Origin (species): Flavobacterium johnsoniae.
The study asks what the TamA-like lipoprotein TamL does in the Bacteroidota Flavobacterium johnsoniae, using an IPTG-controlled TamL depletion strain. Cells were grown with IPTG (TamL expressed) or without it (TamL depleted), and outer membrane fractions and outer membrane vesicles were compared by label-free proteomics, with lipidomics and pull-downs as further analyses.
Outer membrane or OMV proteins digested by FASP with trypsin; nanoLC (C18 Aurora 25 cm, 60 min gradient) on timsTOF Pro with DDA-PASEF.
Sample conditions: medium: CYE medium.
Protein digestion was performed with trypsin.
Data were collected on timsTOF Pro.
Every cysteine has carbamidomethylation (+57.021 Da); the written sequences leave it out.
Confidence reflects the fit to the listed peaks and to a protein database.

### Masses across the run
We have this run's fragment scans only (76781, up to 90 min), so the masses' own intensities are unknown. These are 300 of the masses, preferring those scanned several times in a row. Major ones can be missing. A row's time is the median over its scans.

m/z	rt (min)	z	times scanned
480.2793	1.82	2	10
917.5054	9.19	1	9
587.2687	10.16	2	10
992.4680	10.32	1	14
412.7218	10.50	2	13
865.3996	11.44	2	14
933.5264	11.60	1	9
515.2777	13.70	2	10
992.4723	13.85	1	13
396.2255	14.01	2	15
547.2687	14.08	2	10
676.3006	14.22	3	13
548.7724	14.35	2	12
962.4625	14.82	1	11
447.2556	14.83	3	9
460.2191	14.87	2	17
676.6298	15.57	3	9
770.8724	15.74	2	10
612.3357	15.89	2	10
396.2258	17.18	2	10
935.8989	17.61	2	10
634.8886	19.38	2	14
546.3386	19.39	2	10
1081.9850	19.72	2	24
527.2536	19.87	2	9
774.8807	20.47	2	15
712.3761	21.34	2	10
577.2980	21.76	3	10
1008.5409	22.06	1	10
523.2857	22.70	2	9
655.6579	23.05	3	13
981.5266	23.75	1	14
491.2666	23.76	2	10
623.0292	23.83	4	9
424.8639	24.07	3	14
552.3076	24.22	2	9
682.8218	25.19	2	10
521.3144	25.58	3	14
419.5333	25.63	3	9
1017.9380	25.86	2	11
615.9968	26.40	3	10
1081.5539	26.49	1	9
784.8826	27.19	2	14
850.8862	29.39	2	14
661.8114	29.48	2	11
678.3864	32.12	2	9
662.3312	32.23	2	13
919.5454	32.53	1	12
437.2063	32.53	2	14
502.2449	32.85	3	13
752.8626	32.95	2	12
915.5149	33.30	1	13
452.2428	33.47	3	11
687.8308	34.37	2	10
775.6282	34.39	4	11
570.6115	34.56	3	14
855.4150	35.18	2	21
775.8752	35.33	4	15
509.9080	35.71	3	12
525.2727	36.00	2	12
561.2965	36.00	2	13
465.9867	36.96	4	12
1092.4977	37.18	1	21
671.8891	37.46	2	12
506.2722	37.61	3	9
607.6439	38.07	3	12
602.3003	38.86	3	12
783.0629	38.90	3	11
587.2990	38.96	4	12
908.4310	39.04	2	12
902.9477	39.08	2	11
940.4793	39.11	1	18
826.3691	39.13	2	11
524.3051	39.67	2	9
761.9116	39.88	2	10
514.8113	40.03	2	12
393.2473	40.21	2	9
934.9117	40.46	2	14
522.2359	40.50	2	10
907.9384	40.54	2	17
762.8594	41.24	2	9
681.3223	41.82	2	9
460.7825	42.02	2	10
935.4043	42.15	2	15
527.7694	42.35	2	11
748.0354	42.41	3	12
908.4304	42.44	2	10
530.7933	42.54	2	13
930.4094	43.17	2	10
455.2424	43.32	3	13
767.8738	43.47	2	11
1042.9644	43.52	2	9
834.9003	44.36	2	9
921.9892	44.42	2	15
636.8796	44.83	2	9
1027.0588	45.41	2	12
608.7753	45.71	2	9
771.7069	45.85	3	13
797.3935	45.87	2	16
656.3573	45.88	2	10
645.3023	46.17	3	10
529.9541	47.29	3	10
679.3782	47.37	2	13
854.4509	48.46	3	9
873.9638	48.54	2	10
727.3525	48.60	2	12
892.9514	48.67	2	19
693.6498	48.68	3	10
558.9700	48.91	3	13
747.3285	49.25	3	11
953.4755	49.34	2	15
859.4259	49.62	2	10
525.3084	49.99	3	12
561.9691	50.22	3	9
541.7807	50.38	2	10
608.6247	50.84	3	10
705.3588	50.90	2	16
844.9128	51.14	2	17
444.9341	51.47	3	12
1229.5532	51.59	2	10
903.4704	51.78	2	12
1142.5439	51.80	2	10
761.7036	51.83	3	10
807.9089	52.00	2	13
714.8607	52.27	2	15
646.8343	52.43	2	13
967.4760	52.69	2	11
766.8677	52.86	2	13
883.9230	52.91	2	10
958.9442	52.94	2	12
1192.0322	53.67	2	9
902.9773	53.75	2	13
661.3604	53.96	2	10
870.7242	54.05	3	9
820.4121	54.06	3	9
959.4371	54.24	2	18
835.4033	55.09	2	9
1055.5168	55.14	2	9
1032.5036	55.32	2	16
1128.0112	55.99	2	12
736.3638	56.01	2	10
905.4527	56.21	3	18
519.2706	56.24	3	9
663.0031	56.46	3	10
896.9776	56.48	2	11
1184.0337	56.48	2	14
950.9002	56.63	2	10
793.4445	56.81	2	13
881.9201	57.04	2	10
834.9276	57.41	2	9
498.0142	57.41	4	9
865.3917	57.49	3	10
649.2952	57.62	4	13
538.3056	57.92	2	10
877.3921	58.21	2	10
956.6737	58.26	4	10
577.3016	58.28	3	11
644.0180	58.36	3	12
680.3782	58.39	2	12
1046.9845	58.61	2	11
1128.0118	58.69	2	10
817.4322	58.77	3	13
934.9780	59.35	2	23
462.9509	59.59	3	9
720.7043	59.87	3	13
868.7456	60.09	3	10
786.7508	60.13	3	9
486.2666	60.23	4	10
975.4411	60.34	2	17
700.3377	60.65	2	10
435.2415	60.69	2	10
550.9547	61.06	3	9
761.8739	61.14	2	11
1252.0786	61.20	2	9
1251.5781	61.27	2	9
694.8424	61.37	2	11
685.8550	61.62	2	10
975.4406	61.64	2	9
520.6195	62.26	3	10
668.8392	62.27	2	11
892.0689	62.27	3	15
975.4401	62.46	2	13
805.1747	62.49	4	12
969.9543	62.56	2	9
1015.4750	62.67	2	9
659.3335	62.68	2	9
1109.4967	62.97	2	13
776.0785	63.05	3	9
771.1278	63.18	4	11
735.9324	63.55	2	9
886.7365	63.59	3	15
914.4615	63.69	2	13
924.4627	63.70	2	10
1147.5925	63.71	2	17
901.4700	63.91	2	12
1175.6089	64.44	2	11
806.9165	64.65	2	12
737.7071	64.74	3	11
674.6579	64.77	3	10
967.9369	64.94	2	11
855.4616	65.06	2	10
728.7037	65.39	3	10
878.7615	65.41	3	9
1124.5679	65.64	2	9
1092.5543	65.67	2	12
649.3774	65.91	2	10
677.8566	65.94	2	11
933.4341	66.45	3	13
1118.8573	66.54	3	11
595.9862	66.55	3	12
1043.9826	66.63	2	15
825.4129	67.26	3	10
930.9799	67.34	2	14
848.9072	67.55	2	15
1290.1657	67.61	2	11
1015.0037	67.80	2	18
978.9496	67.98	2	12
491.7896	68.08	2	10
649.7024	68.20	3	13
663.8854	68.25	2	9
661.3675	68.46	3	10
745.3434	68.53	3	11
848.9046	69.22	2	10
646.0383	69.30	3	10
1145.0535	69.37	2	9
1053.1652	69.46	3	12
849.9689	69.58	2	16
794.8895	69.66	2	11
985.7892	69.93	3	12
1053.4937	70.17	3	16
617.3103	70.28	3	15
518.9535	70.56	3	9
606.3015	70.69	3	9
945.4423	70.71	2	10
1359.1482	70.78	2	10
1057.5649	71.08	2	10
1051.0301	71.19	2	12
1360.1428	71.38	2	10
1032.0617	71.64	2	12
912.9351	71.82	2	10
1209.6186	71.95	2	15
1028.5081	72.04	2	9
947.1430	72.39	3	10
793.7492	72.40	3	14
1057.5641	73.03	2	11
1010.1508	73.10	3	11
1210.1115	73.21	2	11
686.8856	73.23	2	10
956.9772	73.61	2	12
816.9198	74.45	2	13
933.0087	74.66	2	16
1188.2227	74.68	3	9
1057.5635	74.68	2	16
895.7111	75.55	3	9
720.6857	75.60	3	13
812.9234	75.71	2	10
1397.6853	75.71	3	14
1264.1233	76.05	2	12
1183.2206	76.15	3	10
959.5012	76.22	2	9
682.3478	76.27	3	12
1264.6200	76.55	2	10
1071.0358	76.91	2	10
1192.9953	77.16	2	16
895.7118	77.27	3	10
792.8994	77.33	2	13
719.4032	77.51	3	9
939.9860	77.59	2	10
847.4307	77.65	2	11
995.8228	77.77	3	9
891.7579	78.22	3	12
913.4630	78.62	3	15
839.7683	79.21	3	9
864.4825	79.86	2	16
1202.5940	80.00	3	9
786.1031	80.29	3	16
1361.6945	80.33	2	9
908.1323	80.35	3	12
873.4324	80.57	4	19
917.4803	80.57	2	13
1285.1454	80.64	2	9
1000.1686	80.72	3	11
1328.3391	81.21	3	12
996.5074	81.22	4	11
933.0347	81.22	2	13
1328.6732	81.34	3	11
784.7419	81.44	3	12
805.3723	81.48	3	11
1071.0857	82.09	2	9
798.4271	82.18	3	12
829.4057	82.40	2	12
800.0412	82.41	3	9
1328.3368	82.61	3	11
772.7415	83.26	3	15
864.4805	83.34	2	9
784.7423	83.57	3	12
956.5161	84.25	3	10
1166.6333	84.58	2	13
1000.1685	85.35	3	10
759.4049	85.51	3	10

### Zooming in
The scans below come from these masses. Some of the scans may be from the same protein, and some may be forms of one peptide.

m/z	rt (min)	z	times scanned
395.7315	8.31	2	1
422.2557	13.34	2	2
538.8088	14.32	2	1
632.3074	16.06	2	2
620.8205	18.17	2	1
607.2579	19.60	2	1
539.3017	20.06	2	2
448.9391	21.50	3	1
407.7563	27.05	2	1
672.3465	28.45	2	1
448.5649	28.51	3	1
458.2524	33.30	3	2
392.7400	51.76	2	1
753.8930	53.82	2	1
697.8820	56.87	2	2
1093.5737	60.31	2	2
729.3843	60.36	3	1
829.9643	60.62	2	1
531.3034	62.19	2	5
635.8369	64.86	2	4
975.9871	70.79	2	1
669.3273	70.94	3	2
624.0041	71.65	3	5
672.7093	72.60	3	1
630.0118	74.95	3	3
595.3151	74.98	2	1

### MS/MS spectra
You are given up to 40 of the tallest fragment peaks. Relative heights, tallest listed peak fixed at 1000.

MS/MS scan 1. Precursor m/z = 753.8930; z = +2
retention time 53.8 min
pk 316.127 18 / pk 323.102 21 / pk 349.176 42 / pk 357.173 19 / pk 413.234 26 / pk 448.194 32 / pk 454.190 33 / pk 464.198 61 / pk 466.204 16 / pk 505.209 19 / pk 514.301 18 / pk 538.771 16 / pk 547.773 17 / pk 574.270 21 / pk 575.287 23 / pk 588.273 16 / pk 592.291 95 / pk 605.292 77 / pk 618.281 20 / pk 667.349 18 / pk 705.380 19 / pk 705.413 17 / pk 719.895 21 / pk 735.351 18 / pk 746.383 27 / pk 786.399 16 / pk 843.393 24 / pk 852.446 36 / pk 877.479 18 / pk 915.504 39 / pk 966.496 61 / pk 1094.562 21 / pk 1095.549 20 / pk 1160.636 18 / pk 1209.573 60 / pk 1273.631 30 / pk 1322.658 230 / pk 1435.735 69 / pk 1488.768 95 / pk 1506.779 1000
First choice: ALLDQNFIKDDSK (prob. 0.99)
What each peak is: y3 = 349.176 | y4 = 464.198 | y5 = 592.291 | y6 = 705.380 | y7 = 852.446 | y8 = 966.496 | y9 = 1094.562 | y9 2+ = 547.773 | y10 = 1209.573 | y10 2+ = 605.292 | y11 = 1322.658 | y12 = 1435.735 | b4 = 413.234 | b8 = 915.504 | b11 = 1273.631 | y9-H2O 2+ = 538.771 | p = 1506.779

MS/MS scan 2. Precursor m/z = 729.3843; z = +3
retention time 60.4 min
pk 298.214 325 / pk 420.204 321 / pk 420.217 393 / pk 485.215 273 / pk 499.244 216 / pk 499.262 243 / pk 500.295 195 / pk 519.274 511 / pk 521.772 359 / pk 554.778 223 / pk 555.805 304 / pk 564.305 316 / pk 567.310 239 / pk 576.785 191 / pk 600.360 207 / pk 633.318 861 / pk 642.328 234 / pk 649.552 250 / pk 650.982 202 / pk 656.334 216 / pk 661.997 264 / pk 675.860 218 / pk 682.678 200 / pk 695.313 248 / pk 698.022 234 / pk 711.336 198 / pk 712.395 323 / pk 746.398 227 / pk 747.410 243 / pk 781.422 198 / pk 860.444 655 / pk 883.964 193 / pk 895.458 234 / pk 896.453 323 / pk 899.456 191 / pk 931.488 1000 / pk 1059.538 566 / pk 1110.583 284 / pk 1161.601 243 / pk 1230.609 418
First choice: LALTNAQSNLTQANINVGDTK (prob. 0.90)
What each peak is: y4 = 420.204 | y5 = 519.274 | y6 = 633.318 | y7 = 746.398 | y8 = 860.444 | y9 = 931.488 | y10 = 1059.538 | b3 = 298.214 | b7 = 712.395 | b6-NH3 = 567.310 | b8-H2O = 781.422 | b9-H2O = 895.458 | b9-NH3 = 896.453 | b11-NH3 = 1110.583

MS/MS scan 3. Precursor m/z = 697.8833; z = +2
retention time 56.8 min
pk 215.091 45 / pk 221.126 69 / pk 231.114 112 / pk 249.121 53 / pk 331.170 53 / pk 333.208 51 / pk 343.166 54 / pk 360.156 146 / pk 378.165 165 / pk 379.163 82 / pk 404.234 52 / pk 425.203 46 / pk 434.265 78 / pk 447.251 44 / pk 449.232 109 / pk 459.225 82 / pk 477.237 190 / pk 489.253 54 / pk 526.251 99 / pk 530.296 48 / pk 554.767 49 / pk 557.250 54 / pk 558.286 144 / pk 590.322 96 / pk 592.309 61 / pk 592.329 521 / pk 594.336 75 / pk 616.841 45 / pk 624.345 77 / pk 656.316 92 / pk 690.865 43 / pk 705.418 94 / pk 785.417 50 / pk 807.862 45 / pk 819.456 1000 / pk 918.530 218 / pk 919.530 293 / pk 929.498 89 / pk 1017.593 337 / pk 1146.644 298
First choice: FTEVVNLGTTSVK (prob. 0.99)
What each peak is: y3 = 333.208 | y4 = 434.265 | y6 = 592.329 | y7 = 705.418 | y8 = 819.456 | y9 = 918.530 | y10 = 1017.593 | y11 = 1146.644 | y12 2+ = 624.345 | b2 = 249.121 | b3 = 378.165 | b4 = 477.237 | b2-H2O = 231.114 | b3-H2O = 360.156 | b4-H2O = 459.225 | b5-H2O = 558.286 | b7-H2O = 785.417 | a2 = 221.126

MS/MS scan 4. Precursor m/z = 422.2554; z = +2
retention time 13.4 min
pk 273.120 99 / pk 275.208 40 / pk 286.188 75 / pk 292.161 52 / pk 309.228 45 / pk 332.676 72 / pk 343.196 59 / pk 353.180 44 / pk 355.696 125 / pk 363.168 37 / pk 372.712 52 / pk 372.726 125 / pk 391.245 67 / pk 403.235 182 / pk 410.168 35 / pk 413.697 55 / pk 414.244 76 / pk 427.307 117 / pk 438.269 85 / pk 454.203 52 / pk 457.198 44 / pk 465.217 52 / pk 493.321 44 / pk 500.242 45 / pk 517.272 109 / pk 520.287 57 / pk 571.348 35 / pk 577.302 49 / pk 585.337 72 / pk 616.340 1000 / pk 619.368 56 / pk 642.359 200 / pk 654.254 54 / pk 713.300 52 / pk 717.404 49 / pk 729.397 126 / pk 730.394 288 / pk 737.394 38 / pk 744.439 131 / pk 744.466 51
First choice: VKVNIDR (prob. 0.98)
What each peak is: y3 = 403.235 | y4 = 517.272 | y5 = 616.340 | y6 = 744.439 | y6 2+ = 372.726 | y2-NH3 = 273.120 | y4-NH3 = 500.242 | b3-H2O = 309.228

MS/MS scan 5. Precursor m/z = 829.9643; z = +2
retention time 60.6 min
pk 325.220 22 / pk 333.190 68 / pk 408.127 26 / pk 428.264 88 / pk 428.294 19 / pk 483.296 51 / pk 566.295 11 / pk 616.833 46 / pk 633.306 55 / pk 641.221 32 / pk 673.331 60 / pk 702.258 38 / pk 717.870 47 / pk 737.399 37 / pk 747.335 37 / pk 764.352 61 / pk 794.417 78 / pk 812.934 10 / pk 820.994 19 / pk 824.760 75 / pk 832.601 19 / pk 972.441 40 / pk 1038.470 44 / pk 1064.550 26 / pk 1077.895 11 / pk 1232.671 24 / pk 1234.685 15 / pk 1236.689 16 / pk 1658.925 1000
First choice: LGKQPVELSQVFSAR (prob. 0.60) or other (prob. 0.40)
What each peak is: y3 = 333.190 | y7 = 794.417 | y11 = 1232.671 | y11 2+ = 616.833 | p = 1658.925

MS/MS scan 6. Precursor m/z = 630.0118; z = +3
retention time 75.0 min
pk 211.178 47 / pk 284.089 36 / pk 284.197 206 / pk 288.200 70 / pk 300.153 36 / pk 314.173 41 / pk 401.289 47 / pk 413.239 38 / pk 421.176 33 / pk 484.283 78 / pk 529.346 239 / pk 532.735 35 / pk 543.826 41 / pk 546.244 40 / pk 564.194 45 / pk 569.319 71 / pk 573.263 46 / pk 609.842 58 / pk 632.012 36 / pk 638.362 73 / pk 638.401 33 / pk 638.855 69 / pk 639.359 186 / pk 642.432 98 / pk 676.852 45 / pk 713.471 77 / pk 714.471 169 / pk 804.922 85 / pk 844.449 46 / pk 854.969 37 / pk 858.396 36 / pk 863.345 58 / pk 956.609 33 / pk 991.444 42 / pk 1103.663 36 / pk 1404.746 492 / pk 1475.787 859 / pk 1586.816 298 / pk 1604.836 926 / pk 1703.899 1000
First choice: ALVEAEGDFDKAIQILR (prob. 0.99)
What each peak is: y2 = 288.200 | y3 = 401.289 | y4 = 529.346 | y5 = 642.432 | y6 = 713.471 | y9 = 1103.663 | y10 2+ = 609.842 | y11 2+ = 638.362 | y12 = 1404.746 | y13 = 1475.787 | y14 = 1604.836 | y15 = 1703.899 | b3 = 284.197 | b4 = 413.239 | b5 = 484.283 | y9-NH3 2+ = 543.826 | y14-H2O = 1586.816 | internal-VEA = 300.153

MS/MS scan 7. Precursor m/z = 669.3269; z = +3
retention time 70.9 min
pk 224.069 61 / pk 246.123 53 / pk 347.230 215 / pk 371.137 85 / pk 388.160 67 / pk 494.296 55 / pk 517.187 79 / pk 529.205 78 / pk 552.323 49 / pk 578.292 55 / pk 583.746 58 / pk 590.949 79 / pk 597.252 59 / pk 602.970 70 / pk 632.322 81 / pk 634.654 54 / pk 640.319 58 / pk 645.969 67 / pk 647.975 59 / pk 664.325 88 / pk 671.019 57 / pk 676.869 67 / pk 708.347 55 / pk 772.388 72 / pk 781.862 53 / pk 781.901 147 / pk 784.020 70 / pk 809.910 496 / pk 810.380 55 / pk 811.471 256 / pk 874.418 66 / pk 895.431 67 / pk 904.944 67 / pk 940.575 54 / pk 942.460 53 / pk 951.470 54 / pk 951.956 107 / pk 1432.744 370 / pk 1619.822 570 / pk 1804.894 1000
First choice: NSWGETNDYKGFLFVTK (prob. 0.90)
What each peak is: y3 = 347.230 | y4 = 494.296 | y7 = 811.471 | y12 = 1432.744 | y14 2+ = 809.910 | y15 = 1804.894 | b3 = 388.160 | y13-H2O 2+ = 772.388 | b3-NH3 = 371.137

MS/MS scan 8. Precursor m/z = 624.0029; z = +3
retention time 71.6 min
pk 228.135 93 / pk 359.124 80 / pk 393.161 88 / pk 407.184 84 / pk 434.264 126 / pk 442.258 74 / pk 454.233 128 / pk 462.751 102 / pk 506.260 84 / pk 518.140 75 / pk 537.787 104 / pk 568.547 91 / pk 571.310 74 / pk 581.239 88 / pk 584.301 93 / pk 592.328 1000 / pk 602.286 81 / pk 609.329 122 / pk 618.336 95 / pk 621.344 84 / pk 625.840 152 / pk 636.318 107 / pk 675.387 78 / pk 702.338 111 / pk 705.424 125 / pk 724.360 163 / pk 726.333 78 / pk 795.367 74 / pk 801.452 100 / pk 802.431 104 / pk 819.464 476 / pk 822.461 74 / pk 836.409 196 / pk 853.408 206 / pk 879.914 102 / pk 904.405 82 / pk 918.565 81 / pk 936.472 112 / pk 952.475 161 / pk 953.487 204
Relative to scan 3, the neutral mass is about 475.23 Da heavier. Shared peaks include scan 3's y4, y6, y7 and y8. Moved by the same mass: that scan's b2 to 724.360 (b6 here), b3 to 853.408 (b7 here), b4 to 952.475 (b8 here).
First choice: EAFKFTEVVNLGTTSVK (prob. 0.90)
What each peak is: y4 = 434.264 | y6 = 592.328 | y7 = 705.424 | y8 = 819.464 | b6 = 724.360 | b7 = 853.408 | b8 = 952.475 | y8-H2O = 801.452 | y8-NH3 = 802.431 | p-NH3 3+ = 618.336 | internal-NL = 228.135 | internal-KFTE = 506.260

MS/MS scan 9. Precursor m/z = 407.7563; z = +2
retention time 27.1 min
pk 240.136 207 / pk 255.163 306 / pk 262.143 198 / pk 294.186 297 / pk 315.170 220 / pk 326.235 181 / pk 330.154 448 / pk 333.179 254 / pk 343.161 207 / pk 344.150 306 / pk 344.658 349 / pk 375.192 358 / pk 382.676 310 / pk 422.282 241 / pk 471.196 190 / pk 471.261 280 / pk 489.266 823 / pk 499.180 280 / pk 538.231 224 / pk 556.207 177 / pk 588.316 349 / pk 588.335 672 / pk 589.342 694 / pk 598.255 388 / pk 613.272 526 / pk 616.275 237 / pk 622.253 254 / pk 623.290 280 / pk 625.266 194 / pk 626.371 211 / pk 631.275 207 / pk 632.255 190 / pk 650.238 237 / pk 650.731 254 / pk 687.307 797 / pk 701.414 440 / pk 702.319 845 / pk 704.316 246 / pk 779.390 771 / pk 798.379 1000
First choice: IIVVGADK (prob. 0.99)
What each peak is: y2 = 262.143 | y3 = 333.179 | y5 = 489.266 | y6 = 588.335 | y7 = 701.414 | y3-H2O = 315.170 | y5-H2O = 471.261

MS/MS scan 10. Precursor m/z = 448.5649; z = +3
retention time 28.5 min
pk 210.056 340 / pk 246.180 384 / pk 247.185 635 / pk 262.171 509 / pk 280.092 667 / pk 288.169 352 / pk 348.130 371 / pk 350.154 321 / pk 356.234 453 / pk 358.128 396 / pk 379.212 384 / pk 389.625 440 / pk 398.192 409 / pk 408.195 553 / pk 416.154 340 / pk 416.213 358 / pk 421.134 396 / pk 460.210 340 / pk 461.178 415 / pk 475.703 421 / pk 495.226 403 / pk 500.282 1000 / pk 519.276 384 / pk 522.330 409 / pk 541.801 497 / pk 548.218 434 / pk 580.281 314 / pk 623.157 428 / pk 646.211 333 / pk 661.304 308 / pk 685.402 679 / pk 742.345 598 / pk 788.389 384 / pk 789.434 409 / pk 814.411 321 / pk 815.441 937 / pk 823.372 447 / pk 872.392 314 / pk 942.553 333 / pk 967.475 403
First choice: DQTGKEYYIVK (prob. 0.90)
What each peak is: y2 = 246.180 | y4 = 522.330 | y5 = 685.402 | y8 2+ = 500.282 | y9-H2O 2+ = 541.801

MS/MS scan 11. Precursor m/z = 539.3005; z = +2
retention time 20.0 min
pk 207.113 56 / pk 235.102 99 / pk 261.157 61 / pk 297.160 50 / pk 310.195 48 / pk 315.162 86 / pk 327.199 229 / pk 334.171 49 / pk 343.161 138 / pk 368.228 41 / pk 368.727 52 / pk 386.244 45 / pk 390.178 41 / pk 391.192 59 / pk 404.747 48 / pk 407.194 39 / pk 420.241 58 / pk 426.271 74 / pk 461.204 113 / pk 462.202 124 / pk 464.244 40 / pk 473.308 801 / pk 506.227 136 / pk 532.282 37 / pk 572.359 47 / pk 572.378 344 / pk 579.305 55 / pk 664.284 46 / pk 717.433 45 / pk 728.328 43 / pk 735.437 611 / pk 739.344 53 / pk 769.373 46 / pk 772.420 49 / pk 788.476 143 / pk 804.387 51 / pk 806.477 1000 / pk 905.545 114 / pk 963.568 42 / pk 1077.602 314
First choice: N[Deamidated]GVAYVPTKK (prob. 0.98)
What each peak is: y4 = 473.308 | y5 = 572.378 | y6 = 735.437 | y7 = 806.477 | y8 = 905.545 | b4 = 343.161 | b5 = 506.227 | y6-H2O = 717.433 | internal-VPTK = 426.271

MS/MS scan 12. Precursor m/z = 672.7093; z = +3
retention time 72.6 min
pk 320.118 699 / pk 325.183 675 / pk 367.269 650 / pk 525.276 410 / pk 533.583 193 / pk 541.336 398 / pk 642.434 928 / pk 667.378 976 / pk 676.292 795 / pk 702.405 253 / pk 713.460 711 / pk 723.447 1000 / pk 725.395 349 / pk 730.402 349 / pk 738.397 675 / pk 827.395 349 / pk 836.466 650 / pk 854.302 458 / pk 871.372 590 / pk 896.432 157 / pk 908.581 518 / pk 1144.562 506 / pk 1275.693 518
Against scan 6, this peptide measures about 128.09 Da heavier. The peaks in common include that scan's y5 and y6. Shifted by that mass: scan 6's b4 to 541.336 (b5 here).
First choice: KALVEAEGDFDKAIQILR (prob. 0.60) or other (prob. 0.40)
What each peak is: y5 = 642.434 | y6 = 713.460 | y11 = 1275.693 | y13 2+ = 738.397 | b5 = 541.336 | b9-NH3 = 896.432

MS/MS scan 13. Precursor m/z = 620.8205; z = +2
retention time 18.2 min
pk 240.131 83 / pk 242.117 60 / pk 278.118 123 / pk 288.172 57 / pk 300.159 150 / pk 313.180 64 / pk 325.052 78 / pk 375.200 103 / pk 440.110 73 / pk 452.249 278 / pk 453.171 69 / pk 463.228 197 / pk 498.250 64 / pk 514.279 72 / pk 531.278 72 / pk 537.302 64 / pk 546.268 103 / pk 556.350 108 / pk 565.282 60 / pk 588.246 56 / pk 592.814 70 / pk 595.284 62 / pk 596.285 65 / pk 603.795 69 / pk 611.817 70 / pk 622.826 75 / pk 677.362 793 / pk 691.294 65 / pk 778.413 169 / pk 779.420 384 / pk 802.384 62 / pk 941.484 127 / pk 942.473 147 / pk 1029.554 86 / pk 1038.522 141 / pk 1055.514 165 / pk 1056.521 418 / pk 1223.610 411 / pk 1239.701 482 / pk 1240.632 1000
First choice: GKNYTPQSFAK (prob. 0.99)
What each peak is: y4 = 452.249 | y6 = 677.362 | y7 = 778.413 | y8 = 941.484 | y9 = 1055.514 | b4 = 463.228 | b5-H2O = 546.268 | p-H2O 2+ = 611.817 | p = 1240.632

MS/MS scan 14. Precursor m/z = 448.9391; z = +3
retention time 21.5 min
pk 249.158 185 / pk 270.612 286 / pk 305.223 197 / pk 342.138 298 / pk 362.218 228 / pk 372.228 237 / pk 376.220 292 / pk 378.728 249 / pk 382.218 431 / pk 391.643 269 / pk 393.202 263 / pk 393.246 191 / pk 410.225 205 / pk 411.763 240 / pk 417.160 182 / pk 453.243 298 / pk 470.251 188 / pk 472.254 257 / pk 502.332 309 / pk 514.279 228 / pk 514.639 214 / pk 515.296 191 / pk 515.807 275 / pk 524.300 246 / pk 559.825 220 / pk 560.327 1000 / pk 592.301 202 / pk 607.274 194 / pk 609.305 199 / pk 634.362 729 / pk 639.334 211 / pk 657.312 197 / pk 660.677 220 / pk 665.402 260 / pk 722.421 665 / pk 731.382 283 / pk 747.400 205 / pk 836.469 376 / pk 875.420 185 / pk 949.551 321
First choice: VKAPINGYINKK (prob. 0.90)
What each peak is: y4 = 502.332 | y5 = 665.402 | y6 = 722.421 | y7 = 836.469 | y8 = 949.551 | y3-NH3 = 372.228 | y7-NH3 2+ = 410.225 | y9-NH3 2+ = 515.296

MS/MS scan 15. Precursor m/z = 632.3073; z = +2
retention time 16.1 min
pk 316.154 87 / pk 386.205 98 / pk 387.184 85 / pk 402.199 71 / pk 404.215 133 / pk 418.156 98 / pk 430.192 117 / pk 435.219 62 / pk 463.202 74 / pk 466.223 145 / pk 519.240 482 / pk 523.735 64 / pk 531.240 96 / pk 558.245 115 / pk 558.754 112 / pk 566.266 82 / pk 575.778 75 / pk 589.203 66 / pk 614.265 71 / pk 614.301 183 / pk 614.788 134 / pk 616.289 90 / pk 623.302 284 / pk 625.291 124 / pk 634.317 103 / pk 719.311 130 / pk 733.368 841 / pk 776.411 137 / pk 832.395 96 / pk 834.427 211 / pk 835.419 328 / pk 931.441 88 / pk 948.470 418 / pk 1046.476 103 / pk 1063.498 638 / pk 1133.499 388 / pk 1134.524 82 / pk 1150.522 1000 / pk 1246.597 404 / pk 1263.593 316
First choice: ISDNTTLDQEK (prob. 0.99)
What each peak is: y3 = 404.215 | y4 = 519.240 | y6 = 733.368 | y7 = 834.427 | y8 = 948.470 | y9 = 1063.498 | y10 = 1150.522 | b3 = 316.154 | b4 = 430.192 | b5 = 531.240 | y3-H2O = 386.205 | y3-NH3 = 387.184 | y8-NH3 = 931.441 | y8-NH3 2+ = 466.223 | y9-NH3 = 1046.476 | y9-NH3 2+ = 523.735 | y10-NH3 = 1133.499 | a4 = 402.199 | p-H2O 2+ = 623.302 | internal-SDNT = 418.156

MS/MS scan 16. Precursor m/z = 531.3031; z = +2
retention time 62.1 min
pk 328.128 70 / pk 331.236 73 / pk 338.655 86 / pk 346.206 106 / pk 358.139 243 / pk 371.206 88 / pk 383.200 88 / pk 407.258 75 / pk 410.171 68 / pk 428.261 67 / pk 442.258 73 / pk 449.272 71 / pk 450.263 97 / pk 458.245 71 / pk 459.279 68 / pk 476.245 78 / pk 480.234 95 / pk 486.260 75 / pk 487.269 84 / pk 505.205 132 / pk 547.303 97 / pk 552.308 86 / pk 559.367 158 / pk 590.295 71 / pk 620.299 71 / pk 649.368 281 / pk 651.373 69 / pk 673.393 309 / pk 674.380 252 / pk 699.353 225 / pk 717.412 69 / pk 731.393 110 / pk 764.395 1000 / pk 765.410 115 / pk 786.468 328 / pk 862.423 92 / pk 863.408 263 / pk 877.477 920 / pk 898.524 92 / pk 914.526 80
Compared with scan 1, the neutral mass is about 445.18 Da lighter. Shifted by that mass: that scan's y7 to 407.258 (y3 here), y9 to 649.368 (y5 here), y10 to 764.395 (y6 here), y11 to 877.477 (y7 here).
First choice: ALLDQNFIK (prob. 0.99)
What each peak is: y3 = 407.258 | y5 = 649.368 | y6 = 764.395 | y7 = 877.477 | y8-NH3 2+ = 487.269 | internal-DQNF = 505.205

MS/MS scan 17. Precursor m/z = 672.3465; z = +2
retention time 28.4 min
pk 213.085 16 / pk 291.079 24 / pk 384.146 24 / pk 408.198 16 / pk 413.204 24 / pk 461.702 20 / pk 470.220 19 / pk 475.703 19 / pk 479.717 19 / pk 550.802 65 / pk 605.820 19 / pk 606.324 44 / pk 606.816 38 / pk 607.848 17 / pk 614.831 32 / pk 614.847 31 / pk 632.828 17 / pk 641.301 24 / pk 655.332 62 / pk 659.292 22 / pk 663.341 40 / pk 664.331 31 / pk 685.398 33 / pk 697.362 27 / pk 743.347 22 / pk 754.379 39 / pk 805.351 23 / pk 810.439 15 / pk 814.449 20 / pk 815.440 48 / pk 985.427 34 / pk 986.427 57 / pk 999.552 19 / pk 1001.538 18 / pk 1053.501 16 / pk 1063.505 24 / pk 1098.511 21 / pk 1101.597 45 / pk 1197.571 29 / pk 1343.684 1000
First choice: DQTGKEYYIVK (prob. 0.99)
What each peak is: y5 = 685.398 | y6 = 814.449 | y8 = 999.552 | y9 2+ = 550.802 | y10 2+ = 614.831 | b6 = 659.292 | b8 = 985.427 | b9 = 1098.511 | b10 = 1197.571 | y10-H2O 2+ = 605.820 | y10-NH3 2+ = 606.324 | b4-H2O = 384.146 | b6-H2O = 641.301 | b7-NH3 = 805.351 | p-H2O 2+ = 663.341 | p = 1343.684

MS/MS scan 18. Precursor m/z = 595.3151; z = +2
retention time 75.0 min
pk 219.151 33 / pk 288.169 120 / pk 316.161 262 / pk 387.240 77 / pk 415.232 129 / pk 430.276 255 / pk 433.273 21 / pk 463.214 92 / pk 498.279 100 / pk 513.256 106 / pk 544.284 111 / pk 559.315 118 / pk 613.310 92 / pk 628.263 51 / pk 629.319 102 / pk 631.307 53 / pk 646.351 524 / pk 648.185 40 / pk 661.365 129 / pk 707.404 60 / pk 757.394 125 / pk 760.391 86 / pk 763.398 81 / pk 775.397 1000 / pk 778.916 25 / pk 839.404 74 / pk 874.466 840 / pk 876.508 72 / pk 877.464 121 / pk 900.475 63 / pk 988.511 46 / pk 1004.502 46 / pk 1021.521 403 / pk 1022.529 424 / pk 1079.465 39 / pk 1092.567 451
First choice: PAFVESELAAR (prob. 0.99)
What each peak is: y4 = 430.276 | y5 = 559.315 | y6 = 646.351 | y7 = 775.397 | y8 = 874.466 | y9 = 1021.521 | y10 = 1092.567 | b3 = 316.161 | b4 = 415.232 | b5 = 544.284 | b6 = 631.307 | y6-NH3 = 629.319 | y7-H2O = 757.394 | y9-NH3 = 1004.502 | b6-H2O = 613.310 | a3 = 288.169 | a4 = 387.240 | internal-FVES = 463.214 | y9 isotope = 1022.529

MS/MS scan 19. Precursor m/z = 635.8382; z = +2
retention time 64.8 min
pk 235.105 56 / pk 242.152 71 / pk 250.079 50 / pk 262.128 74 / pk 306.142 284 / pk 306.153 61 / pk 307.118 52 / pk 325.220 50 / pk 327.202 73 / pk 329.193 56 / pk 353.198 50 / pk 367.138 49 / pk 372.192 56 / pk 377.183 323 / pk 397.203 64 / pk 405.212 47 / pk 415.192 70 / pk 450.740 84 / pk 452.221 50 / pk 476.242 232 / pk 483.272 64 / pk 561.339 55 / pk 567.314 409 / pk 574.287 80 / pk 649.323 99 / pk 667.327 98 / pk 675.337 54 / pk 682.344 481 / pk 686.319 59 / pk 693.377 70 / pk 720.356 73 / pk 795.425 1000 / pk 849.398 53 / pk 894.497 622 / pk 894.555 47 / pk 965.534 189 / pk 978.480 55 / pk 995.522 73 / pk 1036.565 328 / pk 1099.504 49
First choice: AYAAVIDSYLGK (prob. 0.99)
What each peak is: y5 = 567.314 | y6 = 682.344 | y7 = 795.425 | y8 = 894.497 | y9 = 965.534 | y9 2+ = 483.272 | y10 = 1036.565 | b2 = 235.105 | b3 = 306.142 | b4 = 377.183 | b5 = 476.242 | internal-AAV = 242.152 | internal-YAAV = 405.212

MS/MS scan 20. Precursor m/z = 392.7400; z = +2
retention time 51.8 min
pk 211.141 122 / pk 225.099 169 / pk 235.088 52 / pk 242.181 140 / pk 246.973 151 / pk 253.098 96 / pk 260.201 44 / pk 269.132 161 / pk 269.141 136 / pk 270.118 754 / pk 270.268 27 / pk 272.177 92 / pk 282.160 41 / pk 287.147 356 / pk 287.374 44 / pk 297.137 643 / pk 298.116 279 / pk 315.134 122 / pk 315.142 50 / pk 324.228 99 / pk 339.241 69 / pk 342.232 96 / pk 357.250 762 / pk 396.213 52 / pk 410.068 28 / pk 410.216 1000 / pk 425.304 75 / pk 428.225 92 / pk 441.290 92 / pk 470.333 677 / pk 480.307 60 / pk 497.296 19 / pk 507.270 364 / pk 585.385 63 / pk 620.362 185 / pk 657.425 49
First choice: unidentified

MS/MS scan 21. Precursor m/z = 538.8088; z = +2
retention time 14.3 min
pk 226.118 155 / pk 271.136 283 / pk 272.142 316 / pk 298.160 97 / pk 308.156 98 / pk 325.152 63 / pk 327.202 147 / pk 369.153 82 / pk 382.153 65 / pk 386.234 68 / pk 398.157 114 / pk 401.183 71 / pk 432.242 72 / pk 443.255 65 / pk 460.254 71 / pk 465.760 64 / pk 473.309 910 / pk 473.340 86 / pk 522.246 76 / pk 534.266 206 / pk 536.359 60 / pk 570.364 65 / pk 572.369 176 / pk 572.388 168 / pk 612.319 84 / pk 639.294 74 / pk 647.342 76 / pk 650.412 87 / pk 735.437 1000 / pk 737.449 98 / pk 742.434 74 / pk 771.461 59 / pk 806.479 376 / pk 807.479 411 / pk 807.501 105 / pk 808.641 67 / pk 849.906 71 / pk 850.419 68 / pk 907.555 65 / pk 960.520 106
Relative to scan 11, the neutral mass is about 0.98 Da lighter. Recurring here: that scan's y4, y5, y6 and y7.
First choice: NGVAYVPTKK (prob. 0.99)
What each peak is: y4 = 473.309 | y5 = 572.369 | y6 = 735.437 | y7 = 806.479 | b3 = 271.136 | b9 2+ = 465.760 | b4-NH3 = 325.152 | internal-PTK = 327.202

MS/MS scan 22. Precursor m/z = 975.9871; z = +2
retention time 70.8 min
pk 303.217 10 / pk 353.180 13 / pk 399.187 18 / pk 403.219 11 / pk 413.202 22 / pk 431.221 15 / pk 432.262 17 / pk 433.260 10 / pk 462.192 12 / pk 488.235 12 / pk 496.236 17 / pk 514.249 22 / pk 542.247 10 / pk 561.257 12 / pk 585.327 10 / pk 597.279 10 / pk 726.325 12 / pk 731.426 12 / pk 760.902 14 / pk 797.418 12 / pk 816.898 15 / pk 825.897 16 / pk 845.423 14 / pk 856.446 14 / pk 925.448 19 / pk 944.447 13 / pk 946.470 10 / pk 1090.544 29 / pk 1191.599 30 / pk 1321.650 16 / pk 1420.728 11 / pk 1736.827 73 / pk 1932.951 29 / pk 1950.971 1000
First choice: TISETVETTEEWIEKR (prob. 0.99)
What each peak is: y2 = 303.217 | y3 = 432.262 | y5 = 731.426 | y8 = 1090.544 | y9 = 1191.599 | y14 = 1736.827 | y15 2+ = 925.448 | b4 = 431.221 | y13-NH3 2+ = 816.898 | b4-H2O = 413.202 | b5-H2O = 514.249 | b9-H2O = 944.447 | a4 = 403.219 | p = 1950.971

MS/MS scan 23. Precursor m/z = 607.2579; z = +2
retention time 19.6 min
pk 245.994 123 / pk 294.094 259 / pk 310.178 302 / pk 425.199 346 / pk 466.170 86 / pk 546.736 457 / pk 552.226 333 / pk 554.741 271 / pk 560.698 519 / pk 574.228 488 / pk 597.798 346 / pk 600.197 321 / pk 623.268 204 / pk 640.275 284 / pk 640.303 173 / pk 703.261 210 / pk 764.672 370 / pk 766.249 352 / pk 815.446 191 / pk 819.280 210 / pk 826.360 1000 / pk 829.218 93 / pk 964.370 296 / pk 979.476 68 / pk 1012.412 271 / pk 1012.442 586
First choice: NSWGETNDYK (prob. 0.99)
What each peak is: y2 = 310.178 | y5 = 640.303 | y7 = 826.360 | y8 = 1012.442 | b5 = 574.228 | y5-NH3 = 623.268

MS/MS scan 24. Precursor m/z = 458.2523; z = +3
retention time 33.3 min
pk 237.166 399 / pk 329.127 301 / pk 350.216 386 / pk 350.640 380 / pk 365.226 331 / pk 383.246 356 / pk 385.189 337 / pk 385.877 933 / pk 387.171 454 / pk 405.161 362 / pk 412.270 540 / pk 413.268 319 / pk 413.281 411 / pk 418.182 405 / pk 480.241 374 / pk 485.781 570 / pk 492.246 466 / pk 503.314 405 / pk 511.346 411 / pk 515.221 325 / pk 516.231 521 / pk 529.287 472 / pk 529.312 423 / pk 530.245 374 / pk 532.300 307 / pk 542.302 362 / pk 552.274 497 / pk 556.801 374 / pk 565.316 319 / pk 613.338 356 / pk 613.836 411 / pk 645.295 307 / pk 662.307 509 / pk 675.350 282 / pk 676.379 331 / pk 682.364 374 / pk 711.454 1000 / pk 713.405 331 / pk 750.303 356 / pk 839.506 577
First choice: FPASMQSIVHKK (prob. 0.99)
What each peak is: y3 = 412.270 | y6 = 711.454 | y7 = 839.506 | y8 2+ = 485.781 | y9 2+ = 529.287 | y11 2+ = 613.338 | b6 = 662.307 | b4-H2O = 385.189 | b5-H2O = 516.231 | internal-PASM = 387.171 | y11 2+ isotope = 613.836

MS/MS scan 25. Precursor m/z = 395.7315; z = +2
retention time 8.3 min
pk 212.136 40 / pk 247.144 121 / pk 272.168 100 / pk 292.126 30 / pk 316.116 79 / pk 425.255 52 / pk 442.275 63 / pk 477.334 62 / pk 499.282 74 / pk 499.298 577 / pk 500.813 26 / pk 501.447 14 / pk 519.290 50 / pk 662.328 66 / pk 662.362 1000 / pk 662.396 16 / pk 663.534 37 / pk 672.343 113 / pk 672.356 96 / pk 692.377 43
First choice: KYGAVPR (prob. 0.99)
What each peak is: y2 = 272.168 | y4 = 442.275 | y5 = 499.298 | y6 = 662.362 | b5 = 519.290 | y4-NH3 = 425.255 | internal-YGA = 292.126

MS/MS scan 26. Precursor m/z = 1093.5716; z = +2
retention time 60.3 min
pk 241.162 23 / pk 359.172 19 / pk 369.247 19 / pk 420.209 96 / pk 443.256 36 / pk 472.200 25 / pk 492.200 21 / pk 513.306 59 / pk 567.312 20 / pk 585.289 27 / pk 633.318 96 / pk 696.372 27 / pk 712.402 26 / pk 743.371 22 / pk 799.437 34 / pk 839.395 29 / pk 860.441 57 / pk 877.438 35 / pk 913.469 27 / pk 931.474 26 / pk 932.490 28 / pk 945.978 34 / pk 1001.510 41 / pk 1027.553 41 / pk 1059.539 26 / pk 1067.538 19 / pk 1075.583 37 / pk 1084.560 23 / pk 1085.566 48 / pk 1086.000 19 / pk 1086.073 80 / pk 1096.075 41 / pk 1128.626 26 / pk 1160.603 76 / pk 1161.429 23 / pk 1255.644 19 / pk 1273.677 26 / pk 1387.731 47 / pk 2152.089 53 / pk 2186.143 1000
The same neutral mass as scan 2, in a different charge state and at about the same time. Recurring here: scan 2's b7, y4, y6, y8, y9 and y10.
First choice: LALTNAQSNLTQANINVGDTK (prob. 0.99)
What each peak is: y4 = 420.209 | y6 = 633.318 | y8 = 860.441 | y9 = 931.474 | y10 = 1059.539 | y11 = 1160.603 | y12 = 1273.677 | y13 = 1387.731 | y19 2+ = 1001.510 | b5 = 513.306 | b7 = 712.402 | b8 = 799.437 | b9 = 913.469 | b12 = 1255.644 | b6-NH3 = 567.312 | p-H2O 2+ = 1084.560 | p = 2186.143

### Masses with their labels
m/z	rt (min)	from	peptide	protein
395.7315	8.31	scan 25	KYGAVPR	Aminopeptidase (A0A1M6Q3V5)
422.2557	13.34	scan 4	VKVNIDR	fabH
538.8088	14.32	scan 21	NGVAYVPTKK	Aminopeptidase (A0A1M6Q3V5)
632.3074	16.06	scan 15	ISDNTTLDQEK	tsf
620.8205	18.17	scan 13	GKNYTPQSFAK	Aminopeptidase (A0A1M6Q3V5)
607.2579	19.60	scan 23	NSWGETNDYK	Aminopeptidase (A0A1M6Q3V5)
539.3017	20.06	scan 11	N[Deamidated]GVAYVPTKK	Aminopeptidase (A0A1M6Q3V5)
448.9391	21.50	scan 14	VKAPINGYINKK	RND family efflux transporter, MFP subunit (A0A1M5H362)
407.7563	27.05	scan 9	IIVVGADK	fabH
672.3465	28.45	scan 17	DQTGKEYYIVK	Aminopeptidase (A0A1M6Q3V5)
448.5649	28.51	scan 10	DQTGKEYYIVK	Aminopeptidase (A0A1M6Q3V5)
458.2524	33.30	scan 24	FPASMQSIVHKK	fabH
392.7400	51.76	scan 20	unlabelled	-
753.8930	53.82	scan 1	ALLDQNFIKDDSK	tsf
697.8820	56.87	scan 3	FTEVVNLGTTSVK	Aminopeptidase (A0A1M6Q3V5)
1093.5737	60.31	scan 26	LALTNAQSNLTQANINVGDTK	RND family efflux transporter, MFP subunit (A0A1M5H362)
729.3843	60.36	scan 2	LALTNAQSNLTQANINVGDTK	RND family efflux transporter, MFP subunit (A0A1M5H362)
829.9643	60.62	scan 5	LGKQPVELSQVFSAR (uncertain)	Aminopeptidase (A0A1M6Q3V5), if the peptide is right
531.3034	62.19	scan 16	ALLDQNFIK	tsf
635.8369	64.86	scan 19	AYAAVIDSYLGK	Aminopeptidase (A0A1M6Q3V5)
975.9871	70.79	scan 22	TISETVETTEEWIEKR	fabH
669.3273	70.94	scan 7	NSWGETNDYKGFLFVTK	Aminopeptidase (A0A1M6Q3V5)
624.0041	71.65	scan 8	EAFKFTEVVNLGTTSVK	Aminopeptidase (A0A1M6Q3V5)
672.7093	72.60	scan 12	KALVEAEGDFDKAIQILR (uncertain)	tsf, if the peptide is right
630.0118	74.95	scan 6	ALVEAEGDFDKAIQILR	tsf
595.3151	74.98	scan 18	PAFVESELAAR	tsf

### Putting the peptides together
- Scans 1, 6, 15, 16 and 18: 5 peptides of Elongation factor Ts (tsf, A5FJI4). These scans cover residues 26-42, 197-207 and 275-298 of its 320 residues. Scan 12 may belong here too.
- Scans 2, 14 and 26: 2 peptides of RND family efflux transporter, MFP subunit (SAMN05444388_101683, A0A1M5H362). These scans cover residues 146-178 of its 355 residues.
- Scans 3, 7, 8, 10, 11, 13, 17, 19, 21, 23 and 25: 9 peptides of Aminopeptidase (SAMN05444388_101787, A0A1M6Q3V5). These scans cover residues 42-58, 130-136, 180-191, 200-210, 285-294 and 344-371 of its 398 residues. Scan 5 may belong here too.
- Scans 4, 9, 22 and 24: 4 peptides of Beta-ketoacyl-[acyl-carrier-protein] synthase III (fabH, A5FEX0). These scans cover residues 21-36, 133-140, 198-209 and 272-278 of its 348 residues.